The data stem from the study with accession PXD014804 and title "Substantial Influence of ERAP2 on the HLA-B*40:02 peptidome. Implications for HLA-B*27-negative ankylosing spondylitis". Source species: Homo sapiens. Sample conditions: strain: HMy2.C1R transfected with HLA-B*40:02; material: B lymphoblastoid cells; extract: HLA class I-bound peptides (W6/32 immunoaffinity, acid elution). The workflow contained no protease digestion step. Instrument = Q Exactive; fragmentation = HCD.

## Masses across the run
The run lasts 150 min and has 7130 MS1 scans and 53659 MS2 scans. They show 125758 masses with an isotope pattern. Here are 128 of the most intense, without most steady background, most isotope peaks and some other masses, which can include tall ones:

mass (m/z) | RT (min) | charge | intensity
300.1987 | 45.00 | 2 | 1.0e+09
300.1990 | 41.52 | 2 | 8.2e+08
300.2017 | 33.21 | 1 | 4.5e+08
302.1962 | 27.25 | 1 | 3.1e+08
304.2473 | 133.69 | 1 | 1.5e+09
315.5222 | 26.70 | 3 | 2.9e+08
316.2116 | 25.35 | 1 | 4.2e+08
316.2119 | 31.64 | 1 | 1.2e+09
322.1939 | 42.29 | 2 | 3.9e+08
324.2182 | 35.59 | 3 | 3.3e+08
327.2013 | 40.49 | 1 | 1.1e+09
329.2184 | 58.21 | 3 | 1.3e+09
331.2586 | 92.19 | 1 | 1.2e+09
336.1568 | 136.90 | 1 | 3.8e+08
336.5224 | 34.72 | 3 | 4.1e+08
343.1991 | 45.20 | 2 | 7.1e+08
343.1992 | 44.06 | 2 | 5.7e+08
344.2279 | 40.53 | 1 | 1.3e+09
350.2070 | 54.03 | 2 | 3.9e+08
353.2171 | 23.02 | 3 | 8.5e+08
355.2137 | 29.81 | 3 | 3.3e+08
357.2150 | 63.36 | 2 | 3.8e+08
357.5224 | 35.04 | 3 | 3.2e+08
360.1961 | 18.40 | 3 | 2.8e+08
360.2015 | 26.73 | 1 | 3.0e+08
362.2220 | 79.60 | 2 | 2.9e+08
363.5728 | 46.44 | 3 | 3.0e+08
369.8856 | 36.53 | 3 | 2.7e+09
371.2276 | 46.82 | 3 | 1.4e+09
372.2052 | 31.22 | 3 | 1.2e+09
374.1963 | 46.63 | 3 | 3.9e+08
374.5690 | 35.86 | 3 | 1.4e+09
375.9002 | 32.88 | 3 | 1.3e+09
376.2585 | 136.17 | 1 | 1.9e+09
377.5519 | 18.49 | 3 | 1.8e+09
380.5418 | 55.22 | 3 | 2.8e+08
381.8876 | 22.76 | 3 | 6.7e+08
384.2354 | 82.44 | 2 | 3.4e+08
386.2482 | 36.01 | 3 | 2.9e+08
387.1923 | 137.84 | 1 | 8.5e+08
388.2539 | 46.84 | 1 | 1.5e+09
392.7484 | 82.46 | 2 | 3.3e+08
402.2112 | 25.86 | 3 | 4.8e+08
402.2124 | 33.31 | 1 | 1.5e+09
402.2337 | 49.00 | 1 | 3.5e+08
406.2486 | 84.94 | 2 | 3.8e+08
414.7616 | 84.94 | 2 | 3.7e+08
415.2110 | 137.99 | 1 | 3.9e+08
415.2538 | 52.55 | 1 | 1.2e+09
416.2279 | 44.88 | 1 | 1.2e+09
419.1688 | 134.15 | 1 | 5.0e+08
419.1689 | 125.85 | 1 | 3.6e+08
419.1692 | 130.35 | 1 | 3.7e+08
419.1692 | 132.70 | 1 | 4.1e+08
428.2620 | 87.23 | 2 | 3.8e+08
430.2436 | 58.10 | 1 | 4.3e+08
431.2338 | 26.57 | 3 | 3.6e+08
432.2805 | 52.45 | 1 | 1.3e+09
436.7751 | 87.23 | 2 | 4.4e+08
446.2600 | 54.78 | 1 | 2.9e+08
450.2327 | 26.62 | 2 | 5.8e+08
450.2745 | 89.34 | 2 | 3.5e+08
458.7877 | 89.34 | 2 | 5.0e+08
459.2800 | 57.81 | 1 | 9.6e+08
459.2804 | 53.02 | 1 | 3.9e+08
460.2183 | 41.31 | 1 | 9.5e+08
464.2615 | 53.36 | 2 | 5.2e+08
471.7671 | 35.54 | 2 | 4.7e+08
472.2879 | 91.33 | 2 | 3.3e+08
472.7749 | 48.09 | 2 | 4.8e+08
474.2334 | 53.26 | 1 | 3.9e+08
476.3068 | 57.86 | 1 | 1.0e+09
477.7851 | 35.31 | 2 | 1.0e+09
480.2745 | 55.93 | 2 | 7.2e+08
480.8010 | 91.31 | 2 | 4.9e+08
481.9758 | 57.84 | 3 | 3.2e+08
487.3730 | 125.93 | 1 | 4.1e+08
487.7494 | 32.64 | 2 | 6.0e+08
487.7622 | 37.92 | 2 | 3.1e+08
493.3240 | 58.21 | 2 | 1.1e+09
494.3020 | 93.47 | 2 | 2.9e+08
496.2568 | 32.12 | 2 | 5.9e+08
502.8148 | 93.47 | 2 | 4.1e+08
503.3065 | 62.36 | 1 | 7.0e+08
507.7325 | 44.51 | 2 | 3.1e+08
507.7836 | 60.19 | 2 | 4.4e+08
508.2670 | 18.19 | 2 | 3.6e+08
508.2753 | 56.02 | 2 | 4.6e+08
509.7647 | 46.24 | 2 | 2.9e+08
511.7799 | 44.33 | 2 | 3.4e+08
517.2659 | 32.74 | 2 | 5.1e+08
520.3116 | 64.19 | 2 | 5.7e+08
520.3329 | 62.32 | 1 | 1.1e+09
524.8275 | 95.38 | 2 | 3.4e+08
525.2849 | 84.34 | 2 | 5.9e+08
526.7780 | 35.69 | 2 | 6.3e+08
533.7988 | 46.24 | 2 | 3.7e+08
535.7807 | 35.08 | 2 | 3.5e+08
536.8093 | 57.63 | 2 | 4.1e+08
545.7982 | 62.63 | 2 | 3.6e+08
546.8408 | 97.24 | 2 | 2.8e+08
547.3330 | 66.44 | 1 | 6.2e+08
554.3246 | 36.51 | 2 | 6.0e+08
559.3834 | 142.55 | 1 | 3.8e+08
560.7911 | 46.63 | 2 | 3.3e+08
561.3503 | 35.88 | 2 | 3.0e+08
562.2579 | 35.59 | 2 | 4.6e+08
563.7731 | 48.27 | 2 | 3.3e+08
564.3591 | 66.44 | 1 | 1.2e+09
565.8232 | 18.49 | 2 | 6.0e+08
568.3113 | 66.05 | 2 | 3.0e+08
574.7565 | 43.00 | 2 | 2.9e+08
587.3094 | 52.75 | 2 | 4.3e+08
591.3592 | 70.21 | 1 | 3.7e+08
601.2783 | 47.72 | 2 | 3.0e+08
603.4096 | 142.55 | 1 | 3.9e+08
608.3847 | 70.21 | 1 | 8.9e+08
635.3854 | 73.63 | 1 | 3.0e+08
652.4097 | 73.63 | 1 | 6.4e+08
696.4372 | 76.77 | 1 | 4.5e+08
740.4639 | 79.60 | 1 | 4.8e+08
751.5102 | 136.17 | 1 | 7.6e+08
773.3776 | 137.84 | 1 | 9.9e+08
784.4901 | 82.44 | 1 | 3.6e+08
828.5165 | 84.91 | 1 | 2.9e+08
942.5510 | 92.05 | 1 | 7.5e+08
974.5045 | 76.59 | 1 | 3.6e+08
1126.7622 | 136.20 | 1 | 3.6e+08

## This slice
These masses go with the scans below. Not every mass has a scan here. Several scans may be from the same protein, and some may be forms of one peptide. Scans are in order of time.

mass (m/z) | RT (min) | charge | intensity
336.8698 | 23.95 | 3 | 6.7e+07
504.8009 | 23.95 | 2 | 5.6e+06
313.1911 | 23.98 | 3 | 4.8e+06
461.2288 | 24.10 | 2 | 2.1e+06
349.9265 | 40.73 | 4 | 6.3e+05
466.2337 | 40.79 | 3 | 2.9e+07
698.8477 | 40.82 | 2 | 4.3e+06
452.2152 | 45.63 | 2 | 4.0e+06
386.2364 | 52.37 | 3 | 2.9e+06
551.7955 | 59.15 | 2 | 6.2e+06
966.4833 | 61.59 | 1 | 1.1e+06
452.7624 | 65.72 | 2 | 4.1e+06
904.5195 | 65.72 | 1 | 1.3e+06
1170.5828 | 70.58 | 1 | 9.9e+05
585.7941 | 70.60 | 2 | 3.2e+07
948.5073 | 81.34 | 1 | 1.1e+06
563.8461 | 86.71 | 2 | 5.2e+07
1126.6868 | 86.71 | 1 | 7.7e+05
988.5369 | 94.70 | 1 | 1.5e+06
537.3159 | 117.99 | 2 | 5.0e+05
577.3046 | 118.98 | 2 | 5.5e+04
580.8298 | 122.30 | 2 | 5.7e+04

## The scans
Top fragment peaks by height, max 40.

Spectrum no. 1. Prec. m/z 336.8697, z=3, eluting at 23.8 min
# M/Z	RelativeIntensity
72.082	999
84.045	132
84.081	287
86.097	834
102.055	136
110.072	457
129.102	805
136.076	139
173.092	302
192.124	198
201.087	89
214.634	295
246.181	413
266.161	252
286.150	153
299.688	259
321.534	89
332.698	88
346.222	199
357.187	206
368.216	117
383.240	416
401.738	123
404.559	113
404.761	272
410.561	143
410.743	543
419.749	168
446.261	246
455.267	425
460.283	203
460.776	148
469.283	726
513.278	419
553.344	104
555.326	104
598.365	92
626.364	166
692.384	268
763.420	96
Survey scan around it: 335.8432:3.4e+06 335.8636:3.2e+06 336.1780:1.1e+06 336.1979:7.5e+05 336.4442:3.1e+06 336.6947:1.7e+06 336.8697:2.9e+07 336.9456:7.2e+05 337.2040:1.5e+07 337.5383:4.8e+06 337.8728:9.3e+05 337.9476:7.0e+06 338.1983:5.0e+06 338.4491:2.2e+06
Fragment ions: immonium V 72.08, immonium E-H2O 84.05, immonium K-NH3 84.08, immonium L/I 86.10, immonium E 102.06, immonium H 110.07, a2 173.09, y3²⁺ 192.12, b2 201.09, y2 246.18, HK internal 266.16, ER internal 286.15, b3 357.19, y3 383.24, y7²⁺ 404.76, b8²⁺ 446.26, y8²⁺ 469.28, b5 513.28, y5 553.34, a6 598.37, b6 626.36, b7 763.42
Matches: {"AERVGLHKV": "secure"}
Protein: DNA topoisomerase 2-alpha (TOP2A, P11388)

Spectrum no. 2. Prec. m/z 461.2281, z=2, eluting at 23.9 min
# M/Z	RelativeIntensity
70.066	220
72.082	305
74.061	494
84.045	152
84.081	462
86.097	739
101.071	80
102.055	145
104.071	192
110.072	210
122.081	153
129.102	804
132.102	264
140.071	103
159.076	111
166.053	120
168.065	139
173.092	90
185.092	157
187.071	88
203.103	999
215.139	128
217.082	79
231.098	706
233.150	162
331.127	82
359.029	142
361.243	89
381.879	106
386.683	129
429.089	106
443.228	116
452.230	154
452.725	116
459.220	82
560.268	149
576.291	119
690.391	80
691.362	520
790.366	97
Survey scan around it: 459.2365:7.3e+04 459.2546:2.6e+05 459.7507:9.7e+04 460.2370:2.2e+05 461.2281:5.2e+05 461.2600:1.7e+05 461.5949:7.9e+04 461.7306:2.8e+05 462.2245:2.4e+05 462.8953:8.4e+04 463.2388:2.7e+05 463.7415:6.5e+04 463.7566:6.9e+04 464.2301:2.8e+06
Fragment ions: a1 74.06, immonium E-H2O 84.05, immonium K-NH3 84.08, immonium L/I 86.10, immonium E 102.06, y1 132.10, SA internal 159.08, EG internal 187.07, a2 203.10, y2-H2O 215.14, b2 231.10, y2 233.15, GDSA internal 331.13, y3 361.24, precursor-H2O²⁺ 452.23, y7 691.36, b8 790.37
Matches: {"TEGDSAKTL": "secure"}
Protein: DNA topoisomerase 2-alpha (TOP2A, P11388)

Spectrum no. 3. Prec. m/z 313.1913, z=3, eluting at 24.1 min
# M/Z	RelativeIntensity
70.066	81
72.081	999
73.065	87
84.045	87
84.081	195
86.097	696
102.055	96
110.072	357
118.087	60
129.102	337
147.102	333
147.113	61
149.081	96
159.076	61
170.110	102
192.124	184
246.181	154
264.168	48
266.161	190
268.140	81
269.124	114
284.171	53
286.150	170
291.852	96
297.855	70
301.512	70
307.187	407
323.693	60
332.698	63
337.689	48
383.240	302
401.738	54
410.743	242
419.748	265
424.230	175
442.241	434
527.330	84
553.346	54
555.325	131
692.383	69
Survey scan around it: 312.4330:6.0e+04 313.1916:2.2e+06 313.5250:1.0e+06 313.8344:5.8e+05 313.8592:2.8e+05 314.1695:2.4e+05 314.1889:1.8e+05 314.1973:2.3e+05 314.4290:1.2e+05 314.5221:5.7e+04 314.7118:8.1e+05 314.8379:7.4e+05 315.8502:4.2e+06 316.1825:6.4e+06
Relative to scan 1, the neutral mass is about 71.04 Da lighter. Shared peaks include that scan's y2, y3, y3²⁺ and y5. Moved by the same mass, divided by the ion's charge: that scan's b3 to 286.15 (b2 here), b5 to 442.24 (b4 here), b6 to 555.33 (b5 here), b7 to 692.38 (b6 here), b8²⁺ to 410.74 (b7²⁺ here).
Fragment ions: immonium V 72.08, immonium E-H2O 84.05, immonium K-NH3 84.08, immonium L/I 86.10, a1 102.06, immonium H 110.07, y1 118.09, y3²⁺ 192.12, y2 246.18, HK internal 266.16, b2-H2O 268.14, b2-NH3 269.12, b2 286.15, precursor-H2O³⁺ 307.19, b6-H2O²⁺ 337.69, y3 383.24, b7-H2O²⁺ 401.74, b7²⁺ 410.74, b4-H2O 424.23, b4 442.24, a5 527.33, y5 553.35, b5 555.33, b6 692.38
Matches: {"ERVGLHKV": "secure"}
Protein: DNA topoisomerase 2-alpha (TOP2A, P11388)

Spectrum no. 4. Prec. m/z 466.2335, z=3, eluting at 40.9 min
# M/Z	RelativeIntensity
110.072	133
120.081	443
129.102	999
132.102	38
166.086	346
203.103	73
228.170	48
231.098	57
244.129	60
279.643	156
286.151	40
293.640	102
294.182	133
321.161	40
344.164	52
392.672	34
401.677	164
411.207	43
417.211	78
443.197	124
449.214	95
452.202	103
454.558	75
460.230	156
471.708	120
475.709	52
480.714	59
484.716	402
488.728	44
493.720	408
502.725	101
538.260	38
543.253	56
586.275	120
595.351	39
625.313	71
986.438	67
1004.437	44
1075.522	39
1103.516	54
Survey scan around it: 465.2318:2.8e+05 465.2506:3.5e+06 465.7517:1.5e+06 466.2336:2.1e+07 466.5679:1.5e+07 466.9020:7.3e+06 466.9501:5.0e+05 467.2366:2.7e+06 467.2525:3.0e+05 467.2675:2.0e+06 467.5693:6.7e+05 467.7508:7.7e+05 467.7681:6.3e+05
Fragment ions: immonium H 110.07, immonium F 120.08, y1 166.09, TT internal 203.10, VK internal 228.17, b2 286.15, b4²⁺ 293.64, y2 294.18, b5²⁺ 344.16, b6-H2O²⁺ 392.67, b6²⁺ 401.68, b7-H2O²⁺ 443.20, b3 449.21, b7²⁺ 452.20, precursor-H2O³⁺ 460.23, b8-H2O²⁺ 493.72, b8²⁺ 502.73, b9-H2O²⁺ 543.25, b4 586.28, y5 595.35, b8-H2O 986.44, b8 1004.44, a9 1075.52, b9 1103.52
Matches: {"REYHTDTTVKF": "secure"}
Protein: DNA topoisomerase 2-alpha (TOP2A, P11388)

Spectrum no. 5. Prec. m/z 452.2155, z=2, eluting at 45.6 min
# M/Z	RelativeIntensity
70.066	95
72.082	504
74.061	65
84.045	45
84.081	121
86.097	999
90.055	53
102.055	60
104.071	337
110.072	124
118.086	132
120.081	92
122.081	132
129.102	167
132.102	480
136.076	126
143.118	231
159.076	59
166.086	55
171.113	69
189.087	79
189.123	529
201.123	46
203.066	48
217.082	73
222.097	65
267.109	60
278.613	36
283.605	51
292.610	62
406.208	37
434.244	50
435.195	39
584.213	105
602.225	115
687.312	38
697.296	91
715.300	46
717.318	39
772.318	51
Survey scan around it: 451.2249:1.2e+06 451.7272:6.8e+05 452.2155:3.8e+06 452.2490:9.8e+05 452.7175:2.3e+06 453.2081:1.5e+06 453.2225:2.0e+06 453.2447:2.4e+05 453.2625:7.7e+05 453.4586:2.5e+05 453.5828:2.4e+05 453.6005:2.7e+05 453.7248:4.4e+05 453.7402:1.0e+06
Fragment ions: immonium T 74.06, immonium E-H2O 84.05, immonium L/I 86.10, immonium E 102.06, immonium H 110.07, y1 132.10, y2-H2O 171.11, TS internal 189.09, y2 189.12, SI internal 201.12, b2 267.11, b5-H2O²⁺ 292.61, b5-H2O 584.21, b5 602.23, b6-H2O 697.30
Matches: {"HEM[Oxidation]TSIGL": "secure"}
Protein: Anaphase-promoting complex subunit 1 (ANAPC1, Q9H1A4)

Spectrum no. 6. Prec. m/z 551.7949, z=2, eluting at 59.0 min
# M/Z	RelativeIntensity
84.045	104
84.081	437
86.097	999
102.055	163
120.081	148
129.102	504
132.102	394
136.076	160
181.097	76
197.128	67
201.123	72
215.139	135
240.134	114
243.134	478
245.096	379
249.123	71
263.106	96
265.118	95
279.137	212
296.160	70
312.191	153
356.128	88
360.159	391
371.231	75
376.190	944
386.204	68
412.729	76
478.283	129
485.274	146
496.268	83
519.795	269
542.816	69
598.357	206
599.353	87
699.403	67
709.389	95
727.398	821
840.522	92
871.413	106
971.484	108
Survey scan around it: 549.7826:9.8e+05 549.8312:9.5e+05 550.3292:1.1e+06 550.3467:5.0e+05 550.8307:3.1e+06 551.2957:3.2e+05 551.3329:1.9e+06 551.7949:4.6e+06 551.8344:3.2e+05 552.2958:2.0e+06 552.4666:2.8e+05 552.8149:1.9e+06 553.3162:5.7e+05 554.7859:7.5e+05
Fragment ions: immonium E-H2O 84.05, immonium K-NH3 84.08, immonium L/I 86.10, immonium E 102.06, y1 132.10, y2-CH4SO 215.14, b2-H2O 240.13, LE internal 243.13, PM[Oxidation] internal 245.10, y2 279.14, y3-CH4SO 312.19, y3 376.19, b3 386.20, b7²⁺ 412.73, b4 485.27, precursor-CH4SO²⁺ 519.80, b5 598.36, a6 699.40, b6-H2O 709.39, b6 727.40, b8 971.48
Matches: {"KEQVLEPM[Oxidation]L": "secure"}
Protein: DNA topoisomerase 2-alpha (TOP2A, P11388) (or a close relative)

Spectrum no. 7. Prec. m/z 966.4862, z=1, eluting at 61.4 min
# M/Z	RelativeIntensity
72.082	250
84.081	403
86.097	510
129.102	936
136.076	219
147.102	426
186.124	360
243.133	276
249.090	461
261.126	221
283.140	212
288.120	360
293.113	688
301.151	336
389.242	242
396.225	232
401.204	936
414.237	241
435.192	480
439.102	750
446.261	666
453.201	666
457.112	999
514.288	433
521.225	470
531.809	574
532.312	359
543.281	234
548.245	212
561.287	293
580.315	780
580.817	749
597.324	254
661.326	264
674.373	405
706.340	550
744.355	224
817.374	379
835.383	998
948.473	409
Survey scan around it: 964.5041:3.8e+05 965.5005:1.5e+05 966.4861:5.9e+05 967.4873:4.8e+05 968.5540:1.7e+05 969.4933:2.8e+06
Fragment ions: immonium K-NH3 84.08, immonium L/I 86.10, immonium Y 136.08, y2-H2O 243.13, b2 293.11, DGK internal 301.15, y3 389.24, LDGK internal 414.24, y4 446.26, b4 521.23, y5-H2O 543.28, y5 561.29, y6 674.37, b6 706.34, b7-H2O 817.37, b7 835.38, precursor-H2O 948.47
Matches: {"YELDGKEL": "probable"}
Protein: Serine/arginine-rich splicing factor 5 (SRSF5, Q13243)

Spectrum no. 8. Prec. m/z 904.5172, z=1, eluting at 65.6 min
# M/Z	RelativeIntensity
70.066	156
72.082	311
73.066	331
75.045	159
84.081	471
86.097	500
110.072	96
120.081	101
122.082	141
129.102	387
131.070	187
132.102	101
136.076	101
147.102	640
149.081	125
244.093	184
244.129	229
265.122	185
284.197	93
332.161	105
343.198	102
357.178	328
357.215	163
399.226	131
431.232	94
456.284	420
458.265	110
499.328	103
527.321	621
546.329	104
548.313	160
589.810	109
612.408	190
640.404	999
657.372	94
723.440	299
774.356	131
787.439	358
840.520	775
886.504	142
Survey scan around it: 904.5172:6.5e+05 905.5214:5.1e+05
Fragment ions: immonium V 72.08, immonium K-NH3 84.08, immonium L/I 86.10, b2 244.13, y2 265.12, IVA internal 284.20, b3 357.22, DIVA internal 399.23, y4-H2O 431.23, b4 456.28, a5 499.33, b5 527.32, y5 548.31, a6 612.41, b6 640.40, b7-CH4SO 723.44, b7 787.44, precursor-CH4SO 840.52, precursor-H2O 886.50
Matches: {"KDIVALM[Oxidation]V": "secure"}
Protein: DNA topoisomerase 2-alpha (TOP2A, P11388)

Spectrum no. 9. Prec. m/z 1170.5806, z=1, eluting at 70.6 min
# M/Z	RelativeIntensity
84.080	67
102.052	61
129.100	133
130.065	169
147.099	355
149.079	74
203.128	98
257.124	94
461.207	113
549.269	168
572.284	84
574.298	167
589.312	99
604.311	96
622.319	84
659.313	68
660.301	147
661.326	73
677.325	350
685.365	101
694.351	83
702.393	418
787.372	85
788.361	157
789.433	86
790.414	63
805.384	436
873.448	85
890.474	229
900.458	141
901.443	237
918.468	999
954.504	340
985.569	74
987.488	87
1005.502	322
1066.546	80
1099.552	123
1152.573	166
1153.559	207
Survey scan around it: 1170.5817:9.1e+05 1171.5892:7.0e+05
Fragment ions: immonium K-NH3 84.08, QQ internal 257.12, b5 549.27, y5-H2O 604.31, y5 622.32, b6-H2O 659.31, b6-NH3 660.30, b6 677.33, b7-H2O 787.37, b7-NH3 788.36, b7 805.38, a8 890.47, b8-H2O 900.46, b8-NH3 901.44, b8 918.47, y8 954.50, b9-H2O 987.49, b9 1005.50, precursor-H2O 1152.57, precursor-NH3 1153.56
Matches: {"SEKGFQQISF": "secure"}
Protein: DNA topoisomerase 2-alpha (TOP2A, P11388) (or a close relative)

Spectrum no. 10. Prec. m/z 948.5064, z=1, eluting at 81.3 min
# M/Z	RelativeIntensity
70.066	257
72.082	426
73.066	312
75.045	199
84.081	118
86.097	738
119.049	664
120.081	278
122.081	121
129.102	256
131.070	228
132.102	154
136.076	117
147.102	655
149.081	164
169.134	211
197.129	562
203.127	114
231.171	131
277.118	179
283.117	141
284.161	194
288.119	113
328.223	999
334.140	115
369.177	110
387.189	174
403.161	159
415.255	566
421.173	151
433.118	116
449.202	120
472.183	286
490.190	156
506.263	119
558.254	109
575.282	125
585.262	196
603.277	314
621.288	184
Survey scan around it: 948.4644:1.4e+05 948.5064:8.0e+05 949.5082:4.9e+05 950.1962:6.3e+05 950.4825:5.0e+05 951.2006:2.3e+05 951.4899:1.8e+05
Fragment ions: immonium P 70.07, immonium V 72.08, immonium L/I 86.10, immonium F 120.08, y1 132.10, PV-CO internal 169.13, PV internal 197.13, y2 231.17, b2 277.12, SPV internal 284.16, y3 328.22, b3 334.14, EGSL internal 387.19, b4-H2O 403.16, y4 415.26, b4 421.17, b6-H2O 603.28, b6 621.29
Matches: {"FEGSLSPVI": "secure"}
Protein: Anaphase-promoting complex subunit 1 (ANAPC1, Q9H1A4)

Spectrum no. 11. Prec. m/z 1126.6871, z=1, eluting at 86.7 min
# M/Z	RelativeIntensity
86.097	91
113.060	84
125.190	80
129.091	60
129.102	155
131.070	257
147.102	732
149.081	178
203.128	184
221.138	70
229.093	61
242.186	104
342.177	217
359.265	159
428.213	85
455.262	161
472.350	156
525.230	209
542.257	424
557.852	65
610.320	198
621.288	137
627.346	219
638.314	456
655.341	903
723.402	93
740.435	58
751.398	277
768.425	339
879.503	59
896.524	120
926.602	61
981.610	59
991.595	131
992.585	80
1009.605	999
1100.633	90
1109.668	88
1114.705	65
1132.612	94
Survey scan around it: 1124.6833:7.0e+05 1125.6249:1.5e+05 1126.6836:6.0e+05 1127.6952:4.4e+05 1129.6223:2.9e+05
Fragment ions: immonium L/I 86.10, NN internal 229.09, IK internal 242.19, INN internal 342.18, y3 359.27, b4 428.21, INNI internal 455.26, y4 472.35, b5-NH3 525.23, b5 542.26, a6 627.35, b6-NH3 638.31, b6 655.34, a7 740.44, b7-NH3 751.40, b7 768.43, b8 896.52, y8 926.60, a9 981.61, b9-H2O 991.60, b9-NH3 992.59, b9 1009.61
Matches: {"AEINNIIKIV": "secure"}
Protein: DNA topoisomerase 2-alpha (TOP2A, P11388) (or a close relative)

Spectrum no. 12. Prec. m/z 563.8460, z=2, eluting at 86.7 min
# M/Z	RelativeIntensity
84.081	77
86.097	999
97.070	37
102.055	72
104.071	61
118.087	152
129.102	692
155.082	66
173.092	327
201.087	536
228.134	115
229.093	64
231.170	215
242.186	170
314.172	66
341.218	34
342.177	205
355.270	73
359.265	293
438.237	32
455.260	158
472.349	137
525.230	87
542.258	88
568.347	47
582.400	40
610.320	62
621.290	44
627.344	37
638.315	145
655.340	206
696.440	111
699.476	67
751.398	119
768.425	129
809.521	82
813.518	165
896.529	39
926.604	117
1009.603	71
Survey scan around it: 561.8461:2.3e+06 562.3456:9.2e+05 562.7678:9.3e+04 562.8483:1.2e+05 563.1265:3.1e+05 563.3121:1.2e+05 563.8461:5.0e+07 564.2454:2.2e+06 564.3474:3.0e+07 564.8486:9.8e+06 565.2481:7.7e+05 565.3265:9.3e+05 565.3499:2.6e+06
Same neutral mass as scan 11, in a different charge state and at about the same time. Shared peaks include that scan's b5, b6, b7, b9, y3, y4 and y8.
Fragment ions: immonium K-NH3 84.08, immonium L/I 86.10, immonium E 102.06, y1 118.09, a2 173.09, b2 201.09, IN internal 228.13, NN internal 229.09, y2 231.17, IK internal 242.19, b3 314.17, NII internal 341.22, INN internal 342.18, IIK internal 355.27, y3 359.27, INNI internal 455.26, y4 472.35, b5-NH3 525.23, b5 542.26, a6 627.34, b6-NH3 638.32, b6 655.34, y6 699.48, b7-NH3 751.40, b7 768.43, y7 813.52, y8 926.60, b9 1009.60
Matches: {"AEINNIIKIV": "secure"}
Protein: DNA topoisomerase 2-alpha (TOP2A, P11388) (or a close relative)

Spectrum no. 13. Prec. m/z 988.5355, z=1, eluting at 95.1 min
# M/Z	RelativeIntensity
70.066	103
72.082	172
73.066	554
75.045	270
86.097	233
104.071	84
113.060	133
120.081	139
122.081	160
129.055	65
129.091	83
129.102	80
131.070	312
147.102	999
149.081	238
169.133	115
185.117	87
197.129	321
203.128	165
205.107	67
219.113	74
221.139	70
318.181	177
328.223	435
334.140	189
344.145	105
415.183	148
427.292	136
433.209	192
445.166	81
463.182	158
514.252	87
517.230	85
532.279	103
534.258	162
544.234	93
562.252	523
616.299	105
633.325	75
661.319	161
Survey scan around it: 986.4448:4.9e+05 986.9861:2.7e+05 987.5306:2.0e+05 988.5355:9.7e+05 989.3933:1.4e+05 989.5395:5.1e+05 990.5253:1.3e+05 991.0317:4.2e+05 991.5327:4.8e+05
Fragment ions: immonium P 70.07, immonium V 72.08, immonium L/I 86.10, immonium F 120.08, AFV internal 318.18, y3 328.22, DAF internal 334.14, b3 344.15, b4 415.18, y4 427.29, DAFV internal 433.21, EDAF internal 463.18, a5 534.26, b5 562.25, a6 633.33, b6 661.32
Matches: {"VEDAFVPVI": "secure"}
Protein: Poly(A) polymerase gamma (PAPOLG, Q9BWT3)

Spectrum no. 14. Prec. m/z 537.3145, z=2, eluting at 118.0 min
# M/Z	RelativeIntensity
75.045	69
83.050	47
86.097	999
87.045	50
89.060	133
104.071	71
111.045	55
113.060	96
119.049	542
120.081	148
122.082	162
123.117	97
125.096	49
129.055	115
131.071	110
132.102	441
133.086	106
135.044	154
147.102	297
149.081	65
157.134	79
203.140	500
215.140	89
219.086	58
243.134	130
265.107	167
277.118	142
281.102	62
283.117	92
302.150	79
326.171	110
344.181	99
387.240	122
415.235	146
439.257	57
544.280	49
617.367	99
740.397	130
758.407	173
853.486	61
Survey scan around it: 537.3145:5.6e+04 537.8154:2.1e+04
Fragment ions: immonium L/I 86.10, immonium F 120.08, y1 132.10, y2 203.14, a2 215.14, b2 243.13, PFG internal 302.15, b3-H2O 326.17, b3 344.18, LPFG internal 415.24, b4-H2O 439.26, y6 617.37, b7-H2O 740.40, b7 758.41, b8-H2O 853.49
Matches: {"LETLPFGIAL": "secure"}
Protein: Anaphase-promoting complex subunit 1 (ANAPC1, Q9H1A4)

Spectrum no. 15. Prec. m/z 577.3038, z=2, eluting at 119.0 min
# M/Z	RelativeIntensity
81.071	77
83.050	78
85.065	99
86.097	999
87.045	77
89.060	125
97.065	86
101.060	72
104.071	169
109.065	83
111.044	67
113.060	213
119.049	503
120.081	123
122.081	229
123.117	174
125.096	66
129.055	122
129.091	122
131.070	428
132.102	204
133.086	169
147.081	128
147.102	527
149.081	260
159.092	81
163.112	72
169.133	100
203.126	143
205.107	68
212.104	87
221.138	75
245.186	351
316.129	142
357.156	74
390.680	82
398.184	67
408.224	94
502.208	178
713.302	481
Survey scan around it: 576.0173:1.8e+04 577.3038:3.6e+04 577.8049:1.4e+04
Fragment ions: immonium L/I 86.10, y1 132.10, immonium W 159.09, y2 245.19, b2 316.13, WPN internal 398.18, PNPV internal 408.22, b3 502.21, b5 713.30
Matches: {"WEWPNPVLL": "secure"}
Protein: Poly(A) polymerase gamma (PAPOLG, Q9BWT3) (or a close relative)

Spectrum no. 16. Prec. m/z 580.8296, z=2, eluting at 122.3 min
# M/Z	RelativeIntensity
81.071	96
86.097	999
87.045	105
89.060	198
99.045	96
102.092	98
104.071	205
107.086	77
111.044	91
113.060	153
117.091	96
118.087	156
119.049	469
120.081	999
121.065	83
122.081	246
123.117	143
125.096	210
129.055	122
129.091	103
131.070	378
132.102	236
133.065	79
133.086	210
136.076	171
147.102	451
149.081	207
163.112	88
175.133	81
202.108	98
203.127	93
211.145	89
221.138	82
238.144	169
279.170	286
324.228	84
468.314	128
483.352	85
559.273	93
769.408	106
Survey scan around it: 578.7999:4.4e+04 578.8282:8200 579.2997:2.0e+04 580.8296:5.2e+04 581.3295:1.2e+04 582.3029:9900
Fragment ions: immonium L/I 86.10, immonium F 120.08, y1 132.10, y2 279.17, LPL internal 324.23, b5 559.27, b7 769.41
Matches: {"TETNLPLLFL": "probable"}
Protein: Glycerol-3-phosphate acyltransferase 1, mitochondrial (GPAM, Q9HCL2)

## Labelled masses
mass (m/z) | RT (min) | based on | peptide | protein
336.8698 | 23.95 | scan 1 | AERVGLHKV | TOP2A
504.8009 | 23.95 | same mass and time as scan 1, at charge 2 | AERVGLHKV | TOP2A
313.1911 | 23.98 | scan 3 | ERVGLHKV | TOP2A
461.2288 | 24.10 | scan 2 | TEGDSAKTL | TOP2A
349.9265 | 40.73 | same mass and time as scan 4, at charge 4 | REYHTDTTVKF | TOP2A
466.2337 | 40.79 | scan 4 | REYHTDTTVKF | TOP2A
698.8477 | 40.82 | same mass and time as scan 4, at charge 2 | REYHTDTTVKF | TOP2A
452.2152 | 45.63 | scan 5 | HEM[Oxidation]TSIGL | ANAPC1
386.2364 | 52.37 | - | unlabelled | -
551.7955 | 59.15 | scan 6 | KEQVLEPM[Oxidation]L | TOP2A (or a close relative)
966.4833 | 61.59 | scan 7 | YELDGKEL | SRSF5
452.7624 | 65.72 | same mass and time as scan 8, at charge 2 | KDIVALM[Oxidation]V | TOP2A
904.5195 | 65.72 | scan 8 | KDIVALM[Oxidation]V | TOP2A
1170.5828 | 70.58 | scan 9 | SEKGFQQISF | TOP2A (or a close relative)
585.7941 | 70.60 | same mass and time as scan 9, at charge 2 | SEKGFQQISF | TOP2A (or a close relative)
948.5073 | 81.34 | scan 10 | FEGSLSPVI | ANAPC1
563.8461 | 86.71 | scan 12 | AEINNIIKIV | TOP2A (or a close relative)
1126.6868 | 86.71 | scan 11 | AEINNIIKIV | TOP2A (or a close relative)
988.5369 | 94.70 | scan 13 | VEDAFVPVI | PAPOLG
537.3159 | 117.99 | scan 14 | LETLPFGIAL | ANAPC1
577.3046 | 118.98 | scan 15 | WEWPNPVLL | PAPOLG (or a close relative)
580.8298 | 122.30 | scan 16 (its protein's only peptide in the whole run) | TETNLPLLFL | GPAM (rests on one peptide)

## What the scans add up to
- Scans 1, 2, 3, 4, 6, 8, 9, 11 and 12: 8 peptides of DNA topoisomerase 2-alpha (TOP2A, P11388). These scans cover residues 233-240, 304-313, 460-468, 505-514, 936-944, 958-968 and 980-988 of its 1531 residues. 3 of the peptides could also come from a close relative.
- Scans 5, 10 and 14: 3 peptides of Anaphase-promoting complex subunit 1 (ANAPC1, Q9H1A4). These scans cover residues 683-691, 944-953 and 1201-1208 of its 1944 residues.
- Scans 13 and 15: 2 peptides of Poly(A) polymerase gamma (PAPOLG, Q9BWT3). These scans cover residues 148-156 and 278-286 of its 736 residues. 1 of the peptides could also come from a close relative.